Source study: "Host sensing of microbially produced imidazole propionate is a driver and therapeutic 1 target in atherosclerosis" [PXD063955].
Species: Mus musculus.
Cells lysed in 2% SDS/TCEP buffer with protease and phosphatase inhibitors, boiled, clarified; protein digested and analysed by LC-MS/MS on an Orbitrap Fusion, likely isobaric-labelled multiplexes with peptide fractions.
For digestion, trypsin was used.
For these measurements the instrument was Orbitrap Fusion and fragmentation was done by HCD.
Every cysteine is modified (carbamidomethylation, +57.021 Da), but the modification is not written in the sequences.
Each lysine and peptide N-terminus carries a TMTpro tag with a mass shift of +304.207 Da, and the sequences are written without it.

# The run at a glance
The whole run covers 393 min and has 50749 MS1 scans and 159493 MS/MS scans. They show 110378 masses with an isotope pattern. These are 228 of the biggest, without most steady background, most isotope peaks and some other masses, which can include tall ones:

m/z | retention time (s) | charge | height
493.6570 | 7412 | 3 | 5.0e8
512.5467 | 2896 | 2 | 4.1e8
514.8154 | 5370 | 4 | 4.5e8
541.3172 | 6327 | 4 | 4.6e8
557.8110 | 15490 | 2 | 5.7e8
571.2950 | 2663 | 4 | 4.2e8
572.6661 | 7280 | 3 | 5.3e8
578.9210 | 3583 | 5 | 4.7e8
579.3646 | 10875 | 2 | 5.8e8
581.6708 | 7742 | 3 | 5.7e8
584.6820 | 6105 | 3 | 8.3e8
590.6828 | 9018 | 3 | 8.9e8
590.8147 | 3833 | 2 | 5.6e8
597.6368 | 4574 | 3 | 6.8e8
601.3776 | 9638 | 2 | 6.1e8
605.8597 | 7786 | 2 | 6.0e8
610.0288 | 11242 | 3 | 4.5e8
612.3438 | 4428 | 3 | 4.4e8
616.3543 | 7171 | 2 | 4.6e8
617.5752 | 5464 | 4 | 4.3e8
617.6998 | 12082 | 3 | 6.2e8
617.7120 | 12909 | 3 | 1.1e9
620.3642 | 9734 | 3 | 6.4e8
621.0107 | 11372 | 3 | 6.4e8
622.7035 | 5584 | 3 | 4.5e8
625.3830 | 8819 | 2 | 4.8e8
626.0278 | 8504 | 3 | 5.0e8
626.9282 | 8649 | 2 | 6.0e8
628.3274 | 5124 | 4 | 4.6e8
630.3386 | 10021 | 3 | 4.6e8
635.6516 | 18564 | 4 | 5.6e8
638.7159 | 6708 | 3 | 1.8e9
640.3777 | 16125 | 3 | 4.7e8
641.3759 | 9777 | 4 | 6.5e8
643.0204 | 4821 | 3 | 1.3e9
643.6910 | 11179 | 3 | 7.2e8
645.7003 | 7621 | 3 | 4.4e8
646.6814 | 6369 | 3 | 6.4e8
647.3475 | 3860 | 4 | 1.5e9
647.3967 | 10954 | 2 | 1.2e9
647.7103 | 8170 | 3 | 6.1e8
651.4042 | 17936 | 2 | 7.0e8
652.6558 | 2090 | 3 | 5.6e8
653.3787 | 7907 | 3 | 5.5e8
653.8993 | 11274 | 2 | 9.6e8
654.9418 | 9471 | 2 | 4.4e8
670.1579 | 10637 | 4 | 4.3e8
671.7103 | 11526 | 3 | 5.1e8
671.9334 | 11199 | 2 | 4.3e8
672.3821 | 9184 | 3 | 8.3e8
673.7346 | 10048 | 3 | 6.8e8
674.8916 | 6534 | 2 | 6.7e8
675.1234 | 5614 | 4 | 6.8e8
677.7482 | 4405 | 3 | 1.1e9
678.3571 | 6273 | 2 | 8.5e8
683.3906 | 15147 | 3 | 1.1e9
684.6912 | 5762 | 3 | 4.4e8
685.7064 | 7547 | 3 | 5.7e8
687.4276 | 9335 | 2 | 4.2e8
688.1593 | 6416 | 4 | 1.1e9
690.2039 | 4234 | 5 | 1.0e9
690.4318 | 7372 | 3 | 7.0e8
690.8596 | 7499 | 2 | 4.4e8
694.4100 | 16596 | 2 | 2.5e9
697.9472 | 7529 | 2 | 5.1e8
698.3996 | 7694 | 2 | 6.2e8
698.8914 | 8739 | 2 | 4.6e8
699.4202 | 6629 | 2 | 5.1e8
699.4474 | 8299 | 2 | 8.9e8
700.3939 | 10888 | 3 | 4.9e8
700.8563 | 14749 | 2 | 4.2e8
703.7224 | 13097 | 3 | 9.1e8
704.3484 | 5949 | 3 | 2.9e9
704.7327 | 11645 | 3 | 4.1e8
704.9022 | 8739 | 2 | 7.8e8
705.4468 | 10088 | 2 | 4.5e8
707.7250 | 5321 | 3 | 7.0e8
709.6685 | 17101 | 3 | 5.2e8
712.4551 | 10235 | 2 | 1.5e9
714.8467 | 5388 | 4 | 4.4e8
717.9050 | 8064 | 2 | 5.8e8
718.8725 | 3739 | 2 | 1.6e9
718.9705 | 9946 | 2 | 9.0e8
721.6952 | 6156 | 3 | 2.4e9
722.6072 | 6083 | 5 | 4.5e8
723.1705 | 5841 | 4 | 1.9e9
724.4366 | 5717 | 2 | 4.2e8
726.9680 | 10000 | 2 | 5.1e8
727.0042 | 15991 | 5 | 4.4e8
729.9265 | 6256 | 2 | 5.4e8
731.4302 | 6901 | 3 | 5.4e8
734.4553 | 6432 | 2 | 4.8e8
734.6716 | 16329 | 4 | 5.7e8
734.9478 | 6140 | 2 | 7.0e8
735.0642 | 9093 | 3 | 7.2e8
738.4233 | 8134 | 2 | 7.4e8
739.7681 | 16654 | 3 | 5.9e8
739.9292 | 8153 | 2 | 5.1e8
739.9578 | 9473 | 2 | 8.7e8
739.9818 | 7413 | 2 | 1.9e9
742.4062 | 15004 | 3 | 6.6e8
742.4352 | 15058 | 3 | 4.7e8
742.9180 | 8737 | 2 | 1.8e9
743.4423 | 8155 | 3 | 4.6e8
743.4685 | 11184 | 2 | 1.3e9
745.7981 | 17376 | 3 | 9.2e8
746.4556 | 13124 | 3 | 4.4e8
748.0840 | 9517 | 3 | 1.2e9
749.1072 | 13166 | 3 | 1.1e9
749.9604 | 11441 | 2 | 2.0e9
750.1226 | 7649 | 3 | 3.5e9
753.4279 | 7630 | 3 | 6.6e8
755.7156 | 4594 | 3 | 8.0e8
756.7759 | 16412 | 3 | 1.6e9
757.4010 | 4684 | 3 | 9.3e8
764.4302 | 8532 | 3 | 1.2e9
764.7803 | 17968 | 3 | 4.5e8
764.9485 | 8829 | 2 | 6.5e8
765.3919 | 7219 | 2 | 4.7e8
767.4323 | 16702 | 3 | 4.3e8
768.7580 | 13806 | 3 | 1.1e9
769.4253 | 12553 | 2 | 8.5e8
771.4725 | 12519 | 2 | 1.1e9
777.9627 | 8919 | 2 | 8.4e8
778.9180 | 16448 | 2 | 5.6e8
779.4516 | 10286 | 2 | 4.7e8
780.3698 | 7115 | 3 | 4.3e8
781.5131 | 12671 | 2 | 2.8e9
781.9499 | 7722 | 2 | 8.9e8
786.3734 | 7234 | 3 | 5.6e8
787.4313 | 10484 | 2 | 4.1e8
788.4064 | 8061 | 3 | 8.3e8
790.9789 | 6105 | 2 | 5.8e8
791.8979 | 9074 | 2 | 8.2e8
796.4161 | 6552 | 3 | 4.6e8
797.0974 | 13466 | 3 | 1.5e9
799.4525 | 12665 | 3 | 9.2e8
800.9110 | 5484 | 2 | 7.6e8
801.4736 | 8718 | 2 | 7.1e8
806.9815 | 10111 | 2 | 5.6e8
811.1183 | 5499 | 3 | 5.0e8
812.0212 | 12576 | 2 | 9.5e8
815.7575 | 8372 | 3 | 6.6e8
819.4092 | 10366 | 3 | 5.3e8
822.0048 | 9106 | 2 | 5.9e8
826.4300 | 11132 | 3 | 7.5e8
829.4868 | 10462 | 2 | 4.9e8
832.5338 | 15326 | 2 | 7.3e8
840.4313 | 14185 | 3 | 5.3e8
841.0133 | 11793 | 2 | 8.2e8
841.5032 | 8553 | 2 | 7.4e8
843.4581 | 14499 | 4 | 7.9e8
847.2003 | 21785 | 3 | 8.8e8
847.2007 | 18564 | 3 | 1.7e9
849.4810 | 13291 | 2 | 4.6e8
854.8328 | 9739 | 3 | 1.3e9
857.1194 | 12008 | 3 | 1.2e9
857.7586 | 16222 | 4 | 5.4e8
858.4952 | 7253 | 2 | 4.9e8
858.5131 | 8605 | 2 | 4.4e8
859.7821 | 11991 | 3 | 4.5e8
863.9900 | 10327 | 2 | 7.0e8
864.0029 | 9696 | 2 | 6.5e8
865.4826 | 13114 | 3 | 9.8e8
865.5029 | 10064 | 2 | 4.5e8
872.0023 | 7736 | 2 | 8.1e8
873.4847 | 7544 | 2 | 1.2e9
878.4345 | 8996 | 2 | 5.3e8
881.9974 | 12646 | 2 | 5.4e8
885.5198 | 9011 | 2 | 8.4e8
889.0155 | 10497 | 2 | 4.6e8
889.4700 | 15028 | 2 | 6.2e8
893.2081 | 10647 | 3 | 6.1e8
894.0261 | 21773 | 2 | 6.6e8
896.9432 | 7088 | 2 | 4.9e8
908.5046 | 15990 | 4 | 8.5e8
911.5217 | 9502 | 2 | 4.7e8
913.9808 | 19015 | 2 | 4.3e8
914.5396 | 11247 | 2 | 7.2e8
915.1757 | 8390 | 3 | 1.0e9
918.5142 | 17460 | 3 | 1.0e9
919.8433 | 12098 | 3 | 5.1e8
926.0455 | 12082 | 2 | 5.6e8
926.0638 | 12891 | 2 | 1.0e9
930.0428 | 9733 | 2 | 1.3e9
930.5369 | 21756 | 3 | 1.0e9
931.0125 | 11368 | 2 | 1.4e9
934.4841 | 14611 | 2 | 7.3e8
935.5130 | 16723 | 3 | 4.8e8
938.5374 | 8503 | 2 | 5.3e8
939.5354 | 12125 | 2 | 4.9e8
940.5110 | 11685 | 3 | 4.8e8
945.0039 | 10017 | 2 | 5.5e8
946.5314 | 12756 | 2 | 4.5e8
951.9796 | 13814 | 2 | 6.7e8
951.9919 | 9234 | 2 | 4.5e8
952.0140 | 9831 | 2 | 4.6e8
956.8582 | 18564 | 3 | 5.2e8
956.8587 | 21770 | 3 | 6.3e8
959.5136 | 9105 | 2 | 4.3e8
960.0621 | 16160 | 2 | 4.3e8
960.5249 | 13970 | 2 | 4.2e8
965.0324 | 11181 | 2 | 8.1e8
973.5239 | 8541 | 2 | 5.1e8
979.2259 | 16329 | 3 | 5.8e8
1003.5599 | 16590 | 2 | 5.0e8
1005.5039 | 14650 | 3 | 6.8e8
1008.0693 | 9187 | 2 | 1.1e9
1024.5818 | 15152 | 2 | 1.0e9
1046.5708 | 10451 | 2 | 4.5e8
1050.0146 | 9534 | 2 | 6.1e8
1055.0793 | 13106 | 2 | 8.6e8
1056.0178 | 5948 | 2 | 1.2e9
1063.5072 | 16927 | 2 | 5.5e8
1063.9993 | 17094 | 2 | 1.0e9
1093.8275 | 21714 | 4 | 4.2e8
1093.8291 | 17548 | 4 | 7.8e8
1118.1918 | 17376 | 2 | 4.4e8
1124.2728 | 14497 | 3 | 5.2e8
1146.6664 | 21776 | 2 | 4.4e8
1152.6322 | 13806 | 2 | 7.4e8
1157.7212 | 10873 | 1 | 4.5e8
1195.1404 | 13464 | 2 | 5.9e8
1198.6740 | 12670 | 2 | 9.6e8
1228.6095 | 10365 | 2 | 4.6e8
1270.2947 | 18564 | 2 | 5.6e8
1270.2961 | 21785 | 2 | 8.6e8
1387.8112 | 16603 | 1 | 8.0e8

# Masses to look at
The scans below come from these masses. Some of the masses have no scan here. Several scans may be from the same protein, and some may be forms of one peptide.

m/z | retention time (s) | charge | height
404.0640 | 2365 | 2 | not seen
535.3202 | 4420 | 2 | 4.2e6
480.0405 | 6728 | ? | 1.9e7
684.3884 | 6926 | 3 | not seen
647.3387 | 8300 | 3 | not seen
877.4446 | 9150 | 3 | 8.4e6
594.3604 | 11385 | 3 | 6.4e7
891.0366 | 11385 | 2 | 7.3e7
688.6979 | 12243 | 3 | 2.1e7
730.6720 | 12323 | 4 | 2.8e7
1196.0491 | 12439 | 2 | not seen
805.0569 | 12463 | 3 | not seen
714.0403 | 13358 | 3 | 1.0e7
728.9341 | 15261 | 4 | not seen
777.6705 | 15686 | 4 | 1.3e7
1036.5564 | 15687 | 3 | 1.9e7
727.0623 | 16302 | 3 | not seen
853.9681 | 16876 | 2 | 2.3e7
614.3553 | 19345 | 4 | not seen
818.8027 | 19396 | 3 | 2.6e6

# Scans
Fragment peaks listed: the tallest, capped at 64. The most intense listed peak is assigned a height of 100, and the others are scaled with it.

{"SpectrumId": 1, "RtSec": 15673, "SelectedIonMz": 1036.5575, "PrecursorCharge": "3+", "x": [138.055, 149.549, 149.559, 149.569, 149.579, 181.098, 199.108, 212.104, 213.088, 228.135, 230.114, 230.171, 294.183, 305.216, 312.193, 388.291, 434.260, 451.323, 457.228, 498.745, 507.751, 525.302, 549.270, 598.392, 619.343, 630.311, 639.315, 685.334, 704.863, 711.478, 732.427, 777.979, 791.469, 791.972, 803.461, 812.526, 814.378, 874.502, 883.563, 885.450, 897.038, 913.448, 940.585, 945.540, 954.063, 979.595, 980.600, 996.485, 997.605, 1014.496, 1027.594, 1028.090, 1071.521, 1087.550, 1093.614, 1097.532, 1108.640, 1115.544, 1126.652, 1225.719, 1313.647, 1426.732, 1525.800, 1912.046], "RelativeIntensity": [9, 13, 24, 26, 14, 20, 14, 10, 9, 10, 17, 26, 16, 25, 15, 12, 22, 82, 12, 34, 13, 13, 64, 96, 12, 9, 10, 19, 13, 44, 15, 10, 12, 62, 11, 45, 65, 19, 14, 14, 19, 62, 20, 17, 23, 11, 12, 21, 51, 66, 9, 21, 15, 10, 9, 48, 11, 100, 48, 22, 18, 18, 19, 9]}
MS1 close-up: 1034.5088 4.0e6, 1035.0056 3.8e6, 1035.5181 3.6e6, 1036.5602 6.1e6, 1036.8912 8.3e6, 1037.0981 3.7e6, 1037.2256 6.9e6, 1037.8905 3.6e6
Top candidate: GYCEVTTPTLVQTQVEGGATLFK (almost certain)
Ions assigned:
451.323  y1
598.392  y2
711.478  y3
812.526  y4
883.563  y5
940.585  y6
997.605  y7
1126.652  y8
1225.719  y9
525.302  b2
685.334  b3
814.378  b4
913.448  b5
1014.496  b6
1115.544  b7
1313.647  b9
1426.732  b10
1525.800  b11
979.595  y7-H2O
1108.640  y8-H2O
996.485  b6-H2O
1097.532  b7-H2O
885.450  a5
1087.550  a7
181.098  int. TP-H2O
199.108  int. TP
212.104  int. QT-H2O
228.135  int. VQ
230.114  int. QT
294.183  int. PTL-H2O
312.193  int. PTL
305.216  intact tag
980.600  y7-H2O iso1

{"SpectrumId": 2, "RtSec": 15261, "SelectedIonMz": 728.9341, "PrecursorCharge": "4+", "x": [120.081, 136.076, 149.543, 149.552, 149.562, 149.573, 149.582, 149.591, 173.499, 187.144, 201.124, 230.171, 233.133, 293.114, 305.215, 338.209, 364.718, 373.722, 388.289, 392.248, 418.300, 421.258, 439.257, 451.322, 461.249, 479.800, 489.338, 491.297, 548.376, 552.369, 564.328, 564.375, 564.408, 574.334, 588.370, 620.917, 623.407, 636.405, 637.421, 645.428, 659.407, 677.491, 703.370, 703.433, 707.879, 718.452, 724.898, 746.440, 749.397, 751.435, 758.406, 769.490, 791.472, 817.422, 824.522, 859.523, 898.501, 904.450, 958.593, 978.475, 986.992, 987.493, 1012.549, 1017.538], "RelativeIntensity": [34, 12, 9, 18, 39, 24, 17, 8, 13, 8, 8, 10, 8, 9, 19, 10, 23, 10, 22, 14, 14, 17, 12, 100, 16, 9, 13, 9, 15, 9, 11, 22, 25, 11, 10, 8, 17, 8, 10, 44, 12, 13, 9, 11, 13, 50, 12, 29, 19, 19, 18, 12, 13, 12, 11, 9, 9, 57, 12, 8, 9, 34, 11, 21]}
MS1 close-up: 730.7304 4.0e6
Top candidate: SPVASIVYELNPNFKPPK (almost certain)
Ions assigned:
451.322  y1
548.376  y2
645.428  y3
718.452  y7++
392.248  b1
588.370  b3
659.407  b4
746.440  b5
859.523  b6
958.593  b7
791.472  int. PNFK
120.081  Imm-F
136.076  Imm-Y
305.215  intact tag

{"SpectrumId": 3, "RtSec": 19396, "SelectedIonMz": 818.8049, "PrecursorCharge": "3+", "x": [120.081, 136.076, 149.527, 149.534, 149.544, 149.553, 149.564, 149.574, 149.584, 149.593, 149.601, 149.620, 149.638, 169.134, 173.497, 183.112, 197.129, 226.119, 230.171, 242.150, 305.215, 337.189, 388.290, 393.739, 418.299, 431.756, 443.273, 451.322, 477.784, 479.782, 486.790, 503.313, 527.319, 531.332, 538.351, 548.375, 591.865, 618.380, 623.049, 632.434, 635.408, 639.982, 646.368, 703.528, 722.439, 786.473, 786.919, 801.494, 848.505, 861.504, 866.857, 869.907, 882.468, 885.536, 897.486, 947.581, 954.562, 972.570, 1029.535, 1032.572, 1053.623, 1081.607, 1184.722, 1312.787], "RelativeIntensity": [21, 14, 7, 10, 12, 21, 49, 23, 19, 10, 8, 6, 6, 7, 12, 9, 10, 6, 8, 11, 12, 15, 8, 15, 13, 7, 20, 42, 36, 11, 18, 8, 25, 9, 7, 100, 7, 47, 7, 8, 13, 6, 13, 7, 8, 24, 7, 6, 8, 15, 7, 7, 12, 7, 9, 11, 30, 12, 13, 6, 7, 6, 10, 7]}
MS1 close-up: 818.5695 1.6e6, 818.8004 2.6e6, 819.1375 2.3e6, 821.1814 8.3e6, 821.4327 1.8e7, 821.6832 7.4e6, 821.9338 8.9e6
Top candidate: ELAPAVSVLQLFCSSPK (almost certain)
Ions assigned:
451.322  y1
548.375  y2
635.408  y3
722.439  y4
882.468  y5
1029.535  y6
618.380  b3
786.473  b5
885.536  b6
972.570  b7
1184.722  b9
1312.787  b10
954.562  b7-H2O
1053.623  b8-H2O
120.081  Imm-F
305.215  intact tag

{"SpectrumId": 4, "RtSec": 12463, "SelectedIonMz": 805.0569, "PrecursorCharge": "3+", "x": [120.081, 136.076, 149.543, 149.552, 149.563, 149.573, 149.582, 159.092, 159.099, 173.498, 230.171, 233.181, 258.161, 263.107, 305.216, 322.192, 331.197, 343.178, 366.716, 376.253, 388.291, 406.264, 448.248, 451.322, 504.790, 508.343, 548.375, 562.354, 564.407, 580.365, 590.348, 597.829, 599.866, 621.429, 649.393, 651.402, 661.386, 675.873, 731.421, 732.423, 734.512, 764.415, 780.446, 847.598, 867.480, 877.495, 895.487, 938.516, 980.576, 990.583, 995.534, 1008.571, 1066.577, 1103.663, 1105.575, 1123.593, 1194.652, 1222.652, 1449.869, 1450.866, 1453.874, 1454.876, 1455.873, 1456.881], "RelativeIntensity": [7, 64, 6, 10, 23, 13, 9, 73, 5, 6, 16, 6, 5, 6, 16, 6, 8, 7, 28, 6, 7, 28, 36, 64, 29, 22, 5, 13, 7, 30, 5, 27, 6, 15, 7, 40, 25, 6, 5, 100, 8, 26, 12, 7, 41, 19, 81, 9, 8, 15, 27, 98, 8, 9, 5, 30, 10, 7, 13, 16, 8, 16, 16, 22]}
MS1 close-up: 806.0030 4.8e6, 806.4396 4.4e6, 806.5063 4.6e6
Top candidate: no peptide assigned
A peptide near this m/z would explain some peaks: SGLSDIILGK/2 at m/z 806.00, with y1 451.322, y2 508.343, b3 562.354, y3 621.429, y4 734.512, b5 764.415, y5 847.598, b6 877.495, b7 990.583, b8 1103.663

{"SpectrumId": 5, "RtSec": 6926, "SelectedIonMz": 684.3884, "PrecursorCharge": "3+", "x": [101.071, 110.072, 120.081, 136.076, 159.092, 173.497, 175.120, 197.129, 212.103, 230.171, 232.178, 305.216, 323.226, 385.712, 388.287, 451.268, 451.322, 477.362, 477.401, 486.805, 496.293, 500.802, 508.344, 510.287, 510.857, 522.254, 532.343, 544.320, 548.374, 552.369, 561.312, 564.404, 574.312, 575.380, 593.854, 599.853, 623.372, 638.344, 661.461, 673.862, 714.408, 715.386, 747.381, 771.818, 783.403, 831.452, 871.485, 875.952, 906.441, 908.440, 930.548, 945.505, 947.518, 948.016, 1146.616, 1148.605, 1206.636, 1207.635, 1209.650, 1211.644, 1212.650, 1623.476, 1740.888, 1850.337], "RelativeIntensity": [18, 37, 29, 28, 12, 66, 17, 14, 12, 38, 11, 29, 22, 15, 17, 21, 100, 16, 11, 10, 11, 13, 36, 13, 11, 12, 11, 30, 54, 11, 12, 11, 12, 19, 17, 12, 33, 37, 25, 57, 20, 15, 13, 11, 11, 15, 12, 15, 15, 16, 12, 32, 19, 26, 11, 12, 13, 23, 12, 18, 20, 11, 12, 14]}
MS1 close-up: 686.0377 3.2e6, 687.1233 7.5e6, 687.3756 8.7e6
Top candidate: none found

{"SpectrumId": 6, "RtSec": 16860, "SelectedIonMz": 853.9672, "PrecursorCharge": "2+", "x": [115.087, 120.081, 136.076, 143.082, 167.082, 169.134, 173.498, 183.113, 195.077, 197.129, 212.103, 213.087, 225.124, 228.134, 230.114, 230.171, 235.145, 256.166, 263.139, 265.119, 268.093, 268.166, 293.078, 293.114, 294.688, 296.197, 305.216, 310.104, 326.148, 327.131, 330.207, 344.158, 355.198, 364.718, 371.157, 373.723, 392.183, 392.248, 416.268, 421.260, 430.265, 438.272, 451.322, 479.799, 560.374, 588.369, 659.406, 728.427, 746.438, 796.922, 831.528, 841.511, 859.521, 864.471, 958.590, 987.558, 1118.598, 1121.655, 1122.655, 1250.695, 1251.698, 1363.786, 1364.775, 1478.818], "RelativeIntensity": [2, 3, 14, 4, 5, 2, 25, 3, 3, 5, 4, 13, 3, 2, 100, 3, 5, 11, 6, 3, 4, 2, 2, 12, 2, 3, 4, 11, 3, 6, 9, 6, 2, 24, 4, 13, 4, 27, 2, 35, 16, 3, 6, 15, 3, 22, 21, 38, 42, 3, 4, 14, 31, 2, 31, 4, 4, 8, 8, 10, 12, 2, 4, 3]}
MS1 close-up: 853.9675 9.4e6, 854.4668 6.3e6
Against scan 2, this peptide measures about 1205.79 Da lighter. Recurring here: that scan's b1, b3, b4, b5, b6 and b7.
Top candidate: SPVASIVYELNPN (almost certain)
Ions assigned:
230.114  y2
344.158  y3
392.248  b1
588.369  b3
659.406  b4
746.438  b5
859.521  b6
958.590  b7
1121.655  b8
1250.695  b9
1363.786  b10
212.103  y2-H2O
213.087  y2-NH3
326.148  y3-H2O
327.131  y3-NH3
728.427  b5-H2O
841.511  b6-H2O
560.374  a3
831.528  a6
169.134  int. PV-CO
197.129  int. PV
228.134  int. LN
235.145  int. VY-CO
263.139  int. VY
265.119  int. YE-CO
268.166  int. PVA
293.114  int. YE
355.198  int. PVAS
392.183  int. VYE
136.076  Imm-Y
305.216  intact tag
1122.655  b8 iso1
1251.698  b9 iso1

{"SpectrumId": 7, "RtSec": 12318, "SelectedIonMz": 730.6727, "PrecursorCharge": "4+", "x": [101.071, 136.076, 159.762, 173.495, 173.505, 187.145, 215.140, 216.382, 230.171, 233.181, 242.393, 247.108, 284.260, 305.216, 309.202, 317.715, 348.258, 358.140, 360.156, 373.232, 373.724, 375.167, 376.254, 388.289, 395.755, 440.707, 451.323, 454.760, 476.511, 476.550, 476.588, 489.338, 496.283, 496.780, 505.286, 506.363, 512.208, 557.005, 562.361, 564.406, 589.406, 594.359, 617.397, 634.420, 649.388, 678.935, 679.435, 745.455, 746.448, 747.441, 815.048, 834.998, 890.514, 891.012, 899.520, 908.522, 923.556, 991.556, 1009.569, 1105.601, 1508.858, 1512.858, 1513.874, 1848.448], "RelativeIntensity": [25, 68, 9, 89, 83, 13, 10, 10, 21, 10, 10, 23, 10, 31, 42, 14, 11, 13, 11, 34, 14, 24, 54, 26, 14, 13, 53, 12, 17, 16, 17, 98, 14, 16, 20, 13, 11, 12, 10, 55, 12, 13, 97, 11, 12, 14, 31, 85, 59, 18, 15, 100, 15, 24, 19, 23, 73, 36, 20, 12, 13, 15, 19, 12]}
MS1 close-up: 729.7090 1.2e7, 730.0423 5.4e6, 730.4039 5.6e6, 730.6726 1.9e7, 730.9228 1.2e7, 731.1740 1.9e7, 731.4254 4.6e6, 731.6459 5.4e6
Top candidate: ALQQYTLEPSEKPFDLK (almost certain)
Ions assigned:
451.323  y1
564.406  y2
679.435  y3
923.556  y5
834.998  y9++
557.005  y9+++
899.520  y10++
376.254  b1
489.338  b2
617.397  b3
745.455  b4
908.522  b5
1009.569  b6
891.012  y10-NH3++
890.514  b5-H2O
991.556  b6-H2O
348.258  a1
589.406  a3
187.145  int. TL-CO
215.140  int. TL
360.156  int. PFD
649.388  int. SEK
101.071  Imm-Q
136.076  Imm-Y
305.216  intact tag

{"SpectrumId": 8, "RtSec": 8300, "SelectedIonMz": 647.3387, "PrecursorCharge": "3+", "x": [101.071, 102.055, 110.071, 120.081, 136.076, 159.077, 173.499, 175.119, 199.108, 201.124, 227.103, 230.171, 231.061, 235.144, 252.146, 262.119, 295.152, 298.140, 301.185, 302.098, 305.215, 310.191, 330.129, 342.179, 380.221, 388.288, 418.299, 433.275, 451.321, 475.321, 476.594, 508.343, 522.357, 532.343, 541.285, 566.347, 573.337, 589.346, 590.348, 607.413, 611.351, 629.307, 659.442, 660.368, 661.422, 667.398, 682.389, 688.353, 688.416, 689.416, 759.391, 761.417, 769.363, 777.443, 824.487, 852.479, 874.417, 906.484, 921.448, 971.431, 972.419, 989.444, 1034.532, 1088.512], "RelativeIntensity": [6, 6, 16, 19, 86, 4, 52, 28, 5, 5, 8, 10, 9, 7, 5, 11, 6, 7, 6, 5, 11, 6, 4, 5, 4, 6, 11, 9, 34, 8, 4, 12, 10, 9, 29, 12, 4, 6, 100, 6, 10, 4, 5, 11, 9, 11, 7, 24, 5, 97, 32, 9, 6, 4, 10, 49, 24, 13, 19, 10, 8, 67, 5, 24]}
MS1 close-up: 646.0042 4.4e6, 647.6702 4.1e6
Top candidate: QVSASELCTSGILDR (highly likely)
Ions assigned:
175.119  y1
573.337  y5
660.368  y6
761.417  y7
921.448  y8
1034.532  y9
433.275  b1
532.343  b2
777.443  b5
906.484  b6
101.071  Imm-Q
102.055  Imm-E
305.215  intact tag
Probably mixed in: LGDVYVNDAFGTAHR/3 at m/z 647.00, with b2 475.321, y5 541.285, b3 590.348, y6 688.353, b4 689.416, y7 759.391, b5 852.479, y8 874.417

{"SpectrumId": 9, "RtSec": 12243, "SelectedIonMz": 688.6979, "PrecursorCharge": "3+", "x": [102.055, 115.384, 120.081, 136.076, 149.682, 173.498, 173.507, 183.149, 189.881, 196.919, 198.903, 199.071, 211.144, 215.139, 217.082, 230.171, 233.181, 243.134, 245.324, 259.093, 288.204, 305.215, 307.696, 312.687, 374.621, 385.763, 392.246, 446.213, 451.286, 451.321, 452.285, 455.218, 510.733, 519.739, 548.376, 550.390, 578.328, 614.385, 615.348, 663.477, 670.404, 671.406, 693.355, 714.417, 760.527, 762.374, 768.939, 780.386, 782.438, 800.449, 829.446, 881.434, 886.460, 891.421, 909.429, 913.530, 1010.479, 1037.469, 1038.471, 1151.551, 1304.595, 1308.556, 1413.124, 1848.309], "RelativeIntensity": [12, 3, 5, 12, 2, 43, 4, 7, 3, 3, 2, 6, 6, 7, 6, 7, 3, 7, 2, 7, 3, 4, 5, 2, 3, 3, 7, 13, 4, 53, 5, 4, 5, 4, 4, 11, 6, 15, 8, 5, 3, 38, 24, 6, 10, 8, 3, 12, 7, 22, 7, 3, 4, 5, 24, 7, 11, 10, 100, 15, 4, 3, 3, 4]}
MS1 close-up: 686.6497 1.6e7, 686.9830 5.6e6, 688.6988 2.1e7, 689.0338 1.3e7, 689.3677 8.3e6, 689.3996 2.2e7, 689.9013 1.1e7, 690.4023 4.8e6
Top candidate: SWDSEEILEGYK (almost certain)
Ions assigned:
451.321  y1
614.385  y2
307.696  y2++
671.406  y3
800.449  y4
913.530  y5
392.246  b1
578.328  b2
693.355  b3
780.386  b4
909.429  b5
1038.471  b6
1151.551  b7
782.438  y4-H2O
762.374  b4-H2O
891.421  b5-H2O
881.434  a5
1010.479  a6
199.071  int. SE-H2O
215.139  int. EI-CO
217.082  int. SE
243.134  int. EI
259.093  int. EE
102.055  Imm-E
136.076  Imm-Y
305.215  intact tag

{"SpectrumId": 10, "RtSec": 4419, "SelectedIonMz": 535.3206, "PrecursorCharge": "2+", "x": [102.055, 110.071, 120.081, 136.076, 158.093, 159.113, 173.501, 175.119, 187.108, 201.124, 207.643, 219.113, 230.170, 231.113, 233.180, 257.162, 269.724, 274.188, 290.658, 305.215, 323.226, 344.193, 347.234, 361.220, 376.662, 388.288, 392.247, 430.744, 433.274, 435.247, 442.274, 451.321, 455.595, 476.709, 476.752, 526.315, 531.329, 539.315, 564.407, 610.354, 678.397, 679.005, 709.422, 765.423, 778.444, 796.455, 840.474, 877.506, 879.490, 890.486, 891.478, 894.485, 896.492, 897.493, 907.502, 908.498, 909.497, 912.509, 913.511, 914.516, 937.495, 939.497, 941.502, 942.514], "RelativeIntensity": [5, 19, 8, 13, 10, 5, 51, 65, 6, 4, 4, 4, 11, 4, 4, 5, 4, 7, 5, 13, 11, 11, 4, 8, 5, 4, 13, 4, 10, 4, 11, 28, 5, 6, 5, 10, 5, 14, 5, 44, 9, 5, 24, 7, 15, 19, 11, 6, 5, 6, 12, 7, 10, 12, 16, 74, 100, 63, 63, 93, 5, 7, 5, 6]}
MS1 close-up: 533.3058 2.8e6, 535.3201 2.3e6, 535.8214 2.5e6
Top candidate: SFAVSVR (almost certain)
Ions assigned:
175.119  y1
274.188  y2
361.220  y3
531.329  y5
678.397  y6
392.247  b1
539.315  b2
610.354  b3
709.422  b4
796.455  b5
158.093  y1-NH3
257.162  y2-NH3
344.193  y3-NH3
442.274  y4-H2O
778.444  b5-H2O
877.506  b6-H2O
526.315  precursor-H2O++
120.081  Imm-F
305.215  intact tag

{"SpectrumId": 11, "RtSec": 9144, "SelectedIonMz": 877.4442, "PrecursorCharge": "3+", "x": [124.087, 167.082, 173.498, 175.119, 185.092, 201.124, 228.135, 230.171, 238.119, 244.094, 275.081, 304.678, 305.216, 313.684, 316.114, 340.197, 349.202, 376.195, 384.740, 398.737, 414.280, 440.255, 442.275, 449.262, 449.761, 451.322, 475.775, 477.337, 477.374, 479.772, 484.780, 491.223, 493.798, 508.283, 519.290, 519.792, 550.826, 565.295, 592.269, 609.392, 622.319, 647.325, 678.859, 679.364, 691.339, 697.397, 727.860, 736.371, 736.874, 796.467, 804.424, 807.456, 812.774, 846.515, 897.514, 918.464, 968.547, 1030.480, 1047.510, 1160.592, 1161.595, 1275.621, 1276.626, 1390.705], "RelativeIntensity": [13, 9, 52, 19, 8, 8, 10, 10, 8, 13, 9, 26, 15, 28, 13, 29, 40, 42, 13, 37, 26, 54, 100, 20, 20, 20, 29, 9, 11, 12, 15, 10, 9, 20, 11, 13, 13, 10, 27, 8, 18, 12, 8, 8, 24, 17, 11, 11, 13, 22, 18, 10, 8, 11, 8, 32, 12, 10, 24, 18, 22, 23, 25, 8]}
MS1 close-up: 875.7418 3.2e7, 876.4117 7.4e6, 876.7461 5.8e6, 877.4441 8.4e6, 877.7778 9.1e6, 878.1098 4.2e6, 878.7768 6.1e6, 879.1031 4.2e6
Top candidate: HPSAVTACNLDLENLVTDSNR (almost certain)
Ions assigned:
175.119  y1
376.195  y3
491.223  y4
592.269  y5
691.339  y6
804.424  y7
918.464  y8
1047.510  y9
1160.592  y10
1275.621  y11
442.275  b1
313.684  b3++
697.397  b4
349.202  b4++
796.467  b5
398.737  b5++
897.514  b6
449.262  b6++
968.547  b7
484.780  b7++
1030.480  y9-NH3
304.678  b3-H2O++
340.197  b4-H2O++
440.255  b6-H2O++
475.775  b7-H2O++
414.280  a1
167.082  int. PS-H2O
185.092  int. PS
201.124  int. VT
228.135  int. NL
244.094  int. EN
275.081  int. CN
305.216  intact tag
449.761  b6++ iso1
1161.595  y10 iso1
1276.626  y11 iso1

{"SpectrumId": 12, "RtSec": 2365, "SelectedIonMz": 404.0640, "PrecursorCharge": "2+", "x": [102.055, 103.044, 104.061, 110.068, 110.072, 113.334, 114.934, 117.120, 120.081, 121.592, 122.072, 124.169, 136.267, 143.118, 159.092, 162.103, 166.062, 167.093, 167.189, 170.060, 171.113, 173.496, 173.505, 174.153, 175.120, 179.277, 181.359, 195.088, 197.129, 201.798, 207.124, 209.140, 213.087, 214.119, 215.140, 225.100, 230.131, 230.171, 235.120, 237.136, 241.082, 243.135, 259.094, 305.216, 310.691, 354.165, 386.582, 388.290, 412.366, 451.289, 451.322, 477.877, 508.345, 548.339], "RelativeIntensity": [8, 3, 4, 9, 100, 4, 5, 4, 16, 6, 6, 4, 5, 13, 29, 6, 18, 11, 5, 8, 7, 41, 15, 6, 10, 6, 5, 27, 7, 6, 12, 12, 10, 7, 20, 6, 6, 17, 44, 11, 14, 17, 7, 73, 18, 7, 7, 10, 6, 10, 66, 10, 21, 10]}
Top candidate: unassigned

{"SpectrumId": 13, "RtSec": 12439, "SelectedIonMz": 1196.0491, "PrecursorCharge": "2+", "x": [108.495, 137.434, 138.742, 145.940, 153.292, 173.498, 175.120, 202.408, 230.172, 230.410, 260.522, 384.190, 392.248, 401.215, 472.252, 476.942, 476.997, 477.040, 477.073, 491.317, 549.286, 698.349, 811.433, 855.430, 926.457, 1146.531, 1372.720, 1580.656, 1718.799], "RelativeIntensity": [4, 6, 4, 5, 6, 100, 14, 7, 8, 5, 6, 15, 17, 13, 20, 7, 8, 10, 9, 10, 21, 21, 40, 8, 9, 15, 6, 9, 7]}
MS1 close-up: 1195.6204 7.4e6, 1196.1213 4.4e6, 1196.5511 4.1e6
Top candidate: EDGTFYEFGDDIPEAPER (highly likely)
Ions assigned:
175.120  y1
401.215  y3
472.252  y4
698.349  y6
811.433  y7
926.457  y8
549.286  b2
1146.531  b7
384.190  y3-NH3

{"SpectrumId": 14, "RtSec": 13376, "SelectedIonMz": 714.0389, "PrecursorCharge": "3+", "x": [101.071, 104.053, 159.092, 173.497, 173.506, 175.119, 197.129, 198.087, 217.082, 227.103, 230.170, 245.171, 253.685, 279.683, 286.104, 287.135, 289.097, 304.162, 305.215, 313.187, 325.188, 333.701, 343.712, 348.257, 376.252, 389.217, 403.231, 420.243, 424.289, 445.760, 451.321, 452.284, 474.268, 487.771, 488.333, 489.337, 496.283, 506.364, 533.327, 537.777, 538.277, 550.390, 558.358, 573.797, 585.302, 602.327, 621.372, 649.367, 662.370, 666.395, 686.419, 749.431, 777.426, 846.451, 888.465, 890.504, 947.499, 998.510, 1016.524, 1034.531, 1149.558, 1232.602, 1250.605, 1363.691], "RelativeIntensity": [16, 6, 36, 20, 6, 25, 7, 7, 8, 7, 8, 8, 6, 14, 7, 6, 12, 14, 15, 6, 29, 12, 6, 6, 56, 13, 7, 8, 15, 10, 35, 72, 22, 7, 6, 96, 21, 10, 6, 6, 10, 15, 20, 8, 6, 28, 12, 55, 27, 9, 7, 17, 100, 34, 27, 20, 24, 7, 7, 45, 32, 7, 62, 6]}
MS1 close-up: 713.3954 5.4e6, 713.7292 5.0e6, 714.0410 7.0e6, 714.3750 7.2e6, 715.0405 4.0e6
Top candidate: ALCQITDSTMLQAVER (almost certain)
Ions assigned:
175.119  y1
304.162  y2
403.231  y3
474.268  y4
602.327  y5
846.451  y7
947.499  y8
1034.531  y9
1149.558  y10
1250.605  y11
1363.691  y12
376.252  b1
489.337  b2
649.367  b3
777.426  b4
890.504  b5
287.135  y2-NH3
585.302  y5-NH3
1016.524  y9-H2O
1232.602  y11-H2O
348.257  a1
621.372  a3
749.431  a4
217.082  int. TD
289.097  int. CQ
313.187  int. LQA
101.071  Imm-Q
104.053  Imm-M
305.215  intact tag

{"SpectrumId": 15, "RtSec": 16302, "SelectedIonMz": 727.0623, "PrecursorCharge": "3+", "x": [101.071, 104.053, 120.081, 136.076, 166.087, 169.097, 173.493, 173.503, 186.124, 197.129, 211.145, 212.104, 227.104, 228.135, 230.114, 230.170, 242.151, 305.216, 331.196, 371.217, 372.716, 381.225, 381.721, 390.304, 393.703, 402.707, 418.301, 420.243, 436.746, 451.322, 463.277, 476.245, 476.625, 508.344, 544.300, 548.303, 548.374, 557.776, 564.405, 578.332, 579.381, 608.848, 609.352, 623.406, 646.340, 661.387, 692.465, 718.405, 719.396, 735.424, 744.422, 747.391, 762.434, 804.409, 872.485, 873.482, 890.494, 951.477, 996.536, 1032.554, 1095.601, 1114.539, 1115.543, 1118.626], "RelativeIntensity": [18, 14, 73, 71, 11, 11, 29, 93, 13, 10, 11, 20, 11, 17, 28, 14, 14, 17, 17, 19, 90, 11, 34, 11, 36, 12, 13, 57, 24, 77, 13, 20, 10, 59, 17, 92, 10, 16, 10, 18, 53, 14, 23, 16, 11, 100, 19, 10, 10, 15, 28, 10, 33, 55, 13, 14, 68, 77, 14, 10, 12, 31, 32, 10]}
Top candidate: DPETGFYMLQLAGK via the M+1 peak (highly likely)
Ions assigned:
451.322  y1
508.344  y2
579.381  y3
692.465  y4
420.243  b1
646.340  b3
747.391  b4
804.409  b5
951.477  b6
1114.539  b7
719.396  a4
242.151  int. LAG
101.071  Imm-Q
104.053  Imm-M
120.081  Imm-F
136.076  Imm-Y
305.216  intact tag
1115.543  b7 iso1

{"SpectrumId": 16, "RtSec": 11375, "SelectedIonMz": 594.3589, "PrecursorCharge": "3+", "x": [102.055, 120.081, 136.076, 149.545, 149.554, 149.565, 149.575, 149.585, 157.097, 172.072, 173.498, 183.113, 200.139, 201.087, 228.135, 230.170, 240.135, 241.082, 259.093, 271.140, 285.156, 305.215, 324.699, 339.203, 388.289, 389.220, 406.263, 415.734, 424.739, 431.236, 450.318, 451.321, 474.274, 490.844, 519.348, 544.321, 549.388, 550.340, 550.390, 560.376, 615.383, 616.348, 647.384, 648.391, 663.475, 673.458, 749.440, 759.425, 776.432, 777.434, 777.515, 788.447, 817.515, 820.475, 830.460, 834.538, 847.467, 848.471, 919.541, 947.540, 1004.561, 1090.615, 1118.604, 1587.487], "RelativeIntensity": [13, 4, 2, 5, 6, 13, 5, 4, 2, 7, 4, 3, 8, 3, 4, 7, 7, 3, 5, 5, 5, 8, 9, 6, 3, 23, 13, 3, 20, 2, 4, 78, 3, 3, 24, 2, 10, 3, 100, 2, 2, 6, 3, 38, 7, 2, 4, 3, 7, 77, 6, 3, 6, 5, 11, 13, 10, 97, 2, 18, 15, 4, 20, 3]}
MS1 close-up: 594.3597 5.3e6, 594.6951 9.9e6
Top candidate: TLEEAVGNIVK (almost certain)
Ions assigned:
451.321  y1
550.390  y2
663.475  y3
777.515  y4
834.538  y5
406.263  b1
519.348  b2
648.391  b3
777.434  b4
848.471  b5
947.540  b6
1004.561  b7
1118.604  b8
817.515  y5-NH3
759.425  b4-H2O
830.460  b5-H2O
749.440  a4
820.475  a5
919.541  a6
1090.615  a8
157.097  int. VG
172.072  int. GN
200.139  int. NI-CO
201.087  int. EA
228.135  int. NI
241.082  int. EE-H2O
259.093  int. EE
271.140  int. VGN
285.156  int. GNI
102.055  Imm-E
305.215  intact tag

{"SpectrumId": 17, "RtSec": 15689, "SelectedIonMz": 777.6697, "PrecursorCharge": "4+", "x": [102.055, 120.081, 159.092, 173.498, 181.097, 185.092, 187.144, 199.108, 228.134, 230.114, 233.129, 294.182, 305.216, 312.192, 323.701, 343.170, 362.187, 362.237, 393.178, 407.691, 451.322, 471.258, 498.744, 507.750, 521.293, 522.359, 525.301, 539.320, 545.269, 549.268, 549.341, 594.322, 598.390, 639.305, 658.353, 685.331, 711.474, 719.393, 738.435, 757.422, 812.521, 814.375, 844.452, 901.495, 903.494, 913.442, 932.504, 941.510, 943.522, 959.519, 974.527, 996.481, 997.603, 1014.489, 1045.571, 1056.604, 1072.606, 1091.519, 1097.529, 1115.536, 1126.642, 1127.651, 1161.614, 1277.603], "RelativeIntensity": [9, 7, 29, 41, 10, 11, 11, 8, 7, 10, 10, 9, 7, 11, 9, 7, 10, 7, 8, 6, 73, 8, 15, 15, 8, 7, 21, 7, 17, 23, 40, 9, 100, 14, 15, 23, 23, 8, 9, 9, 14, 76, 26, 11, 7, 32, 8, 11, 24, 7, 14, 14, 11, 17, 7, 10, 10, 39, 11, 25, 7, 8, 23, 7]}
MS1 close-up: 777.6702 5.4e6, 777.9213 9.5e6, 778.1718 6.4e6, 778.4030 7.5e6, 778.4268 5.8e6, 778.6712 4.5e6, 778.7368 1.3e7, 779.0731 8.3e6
Same neutral mass as scan 1, at another charge and at about the same time. The peaks in common include scan 1's b6, b7, y1, y2, y3, y4, y7 and y8.
Top candidate: GYCEVTTPTLVQTQVEGGATLFK (almost certain)
Ions assigned:
451.322  y1
598.390  y2
711.474  y3
812.521  y4
997.603  y7
1126.642  y8
362.237  b1
525.301  b2
685.331  b3
814.375  b4
913.442  b5
1014.489  b6
1115.536  b7
996.481  b6-H2O
1097.529  b7-H2O
181.097  int. TP-H2O
199.108  int. TP
228.134  int. VQ
230.114  int. QT
294.182  int. PTL-H2O
312.192  int. PTL
539.320  int. PTLVQ
102.055  Imm-E
120.081  Imm-F
305.216  intact tag
1127.651  y8 iso1
Probably mixed in: DTPTQEDWLVSVLPEGSR/3 at m/z 778.40, with b2 521.293, y5 545.269, y6 658.353, b4 719.393, y7 757.422, y8 844.452, y9 943.522, y10 1056.604, b7 1091.519, b8 1277.603

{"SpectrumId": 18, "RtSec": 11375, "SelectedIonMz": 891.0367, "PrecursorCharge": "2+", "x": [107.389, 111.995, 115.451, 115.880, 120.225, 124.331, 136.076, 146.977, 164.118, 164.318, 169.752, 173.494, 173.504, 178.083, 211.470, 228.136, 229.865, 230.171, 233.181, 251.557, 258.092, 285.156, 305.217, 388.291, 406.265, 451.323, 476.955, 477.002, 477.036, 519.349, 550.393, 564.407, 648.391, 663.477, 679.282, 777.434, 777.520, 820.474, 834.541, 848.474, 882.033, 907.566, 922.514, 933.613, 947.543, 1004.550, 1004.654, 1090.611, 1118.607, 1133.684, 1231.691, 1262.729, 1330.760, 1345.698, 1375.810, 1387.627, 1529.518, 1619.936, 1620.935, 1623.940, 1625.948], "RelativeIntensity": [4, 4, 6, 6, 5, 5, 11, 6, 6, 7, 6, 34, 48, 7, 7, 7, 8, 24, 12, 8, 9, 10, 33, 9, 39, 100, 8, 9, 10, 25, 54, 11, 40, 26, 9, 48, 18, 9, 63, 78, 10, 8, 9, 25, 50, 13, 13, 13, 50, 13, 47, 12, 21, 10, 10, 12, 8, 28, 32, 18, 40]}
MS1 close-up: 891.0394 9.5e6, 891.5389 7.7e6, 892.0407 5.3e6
Same neutral mass as scan 16, at another charge and at about the same time. Recurring here: scan 16's b5, b6, b8, y1, y2, y3, y4 and y5.
Top candidate: TLEEAVGNIVK (almost certain)
Ions assigned:
451.323  y1
550.393  y2
663.477  y3
777.520  y4
834.541  y5
933.613  y6
1004.654  y7
1133.684  y8
1262.729  y9
1375.810  y10
406.265  b1
519.349  b2
648.391  b3
777.434  b4
848.474  b5
947.543  b6
1118.607  b8
1231.691  b9
1330.760  b10
820.474  a5
1090.611  a8
882.033  precursor-H2O++
228.136  int. NI
285.156  int. GNI
305.217  intact tag

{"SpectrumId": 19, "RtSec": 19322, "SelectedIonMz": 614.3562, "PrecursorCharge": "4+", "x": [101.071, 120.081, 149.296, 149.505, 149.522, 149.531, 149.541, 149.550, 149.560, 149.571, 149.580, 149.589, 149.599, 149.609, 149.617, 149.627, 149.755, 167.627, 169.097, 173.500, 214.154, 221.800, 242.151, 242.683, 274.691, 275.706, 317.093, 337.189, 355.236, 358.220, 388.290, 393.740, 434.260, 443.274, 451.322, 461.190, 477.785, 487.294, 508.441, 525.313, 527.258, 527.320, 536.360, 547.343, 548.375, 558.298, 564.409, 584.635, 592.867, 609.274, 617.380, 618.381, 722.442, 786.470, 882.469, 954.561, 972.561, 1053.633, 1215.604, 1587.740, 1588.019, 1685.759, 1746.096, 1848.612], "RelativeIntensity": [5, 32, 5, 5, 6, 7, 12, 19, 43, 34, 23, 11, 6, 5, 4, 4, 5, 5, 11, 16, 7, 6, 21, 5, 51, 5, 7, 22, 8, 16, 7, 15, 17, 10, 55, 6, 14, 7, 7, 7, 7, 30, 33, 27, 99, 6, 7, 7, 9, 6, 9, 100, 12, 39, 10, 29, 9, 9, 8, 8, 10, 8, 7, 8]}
Same neutral mass as scan 3, at another charge. Recurring here: scan 3's b3, b5, y1, y2, y4 and y5.
Top candidate: ELAPAVSVLQLFCSSPK (almost certain)
Ions assigned:
451.322  y1
548.375  y2
274.691  y2++
722.442  y4
882.469  y5
434.260  b1
547.343  b2
618.381  b3
786.470  b5
954.561  b7-H2O
1053.633  b8-H2O
169.097  int. AP
214.154  int. LQ-CO
242.151  int. LQ
355.236  int. LQL
101.071  Imm-Q
120.081  Imm-F

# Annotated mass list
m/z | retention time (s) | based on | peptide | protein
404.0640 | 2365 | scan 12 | not assigned | -
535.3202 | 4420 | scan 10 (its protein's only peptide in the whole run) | SFAVSVR | Alg6 (rests on one peptide)
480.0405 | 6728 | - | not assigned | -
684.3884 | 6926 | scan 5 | not assigned | -
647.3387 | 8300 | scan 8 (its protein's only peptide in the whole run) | QVSASELCTSGILDR | Eppk1 (rests on one peptide)
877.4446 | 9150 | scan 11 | HPSAVTACNLDLENLVTDSNR | Copg1
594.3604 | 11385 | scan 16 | TLEEAVGNIVK | Copg1
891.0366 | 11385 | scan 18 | TLEEAVGNIVK | Copg1
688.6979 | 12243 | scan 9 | SWDSEEILEGYK | Nars1
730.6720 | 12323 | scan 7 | ALQQYTLEPSEKPFDLK | Copg1
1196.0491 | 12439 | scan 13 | EDGTFYEFGDDIPEAPER | Nars1
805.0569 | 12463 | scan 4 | not assigned | -
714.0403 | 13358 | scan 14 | ALCQITDSTMLQAVER | Copg1
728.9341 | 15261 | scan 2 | SPVASIVYELNPNFKPPK | Nars1
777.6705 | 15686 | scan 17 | GYCEVTTPTLVQTQVEGGATLFK | Nars1
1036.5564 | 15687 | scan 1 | GYCEVTTPTLVQTQVEGGATLFK | Nars1
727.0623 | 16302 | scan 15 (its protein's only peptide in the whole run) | DPETGFYMLQLAGK via the M+1 peak | Eppk1 (rests on one peptide)
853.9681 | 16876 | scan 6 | SPVASIVYELNPN | Nars1
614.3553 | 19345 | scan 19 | ELAPAVSVLQLFCSSPK | Copg1 (or a close relative)
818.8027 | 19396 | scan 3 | ELAPAVSVLQLFCSSPK | Copg1 (or a close relative)

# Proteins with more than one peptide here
- Scans 1, 2, 6, 9, 13 and 17: 5 peptides of Asparagine--tRNA ligase, cytoplasmic (Nars1, Q8BP47). These scans cover residues 275-297, 379-396, 419-436 and 490-501 of its 559 residues.
- Scans 3, 7, 11, 14, 16, 18 and 19: 5 peptides of Coatomer subunit gamma-1 (Copg1, Q9QZE5). These scans cover residues 127-142, 284-300, 318-338, 561-577 and 796-806 of its 874 residues. 1 of the peptides could also come from a close relative.
- Scans 8 and 15: 2 peptides of Epiplakin (Eppk1, Q8R0W0). These scans cover residues 2415-2428 and 2703-2717 of its 6548 residues.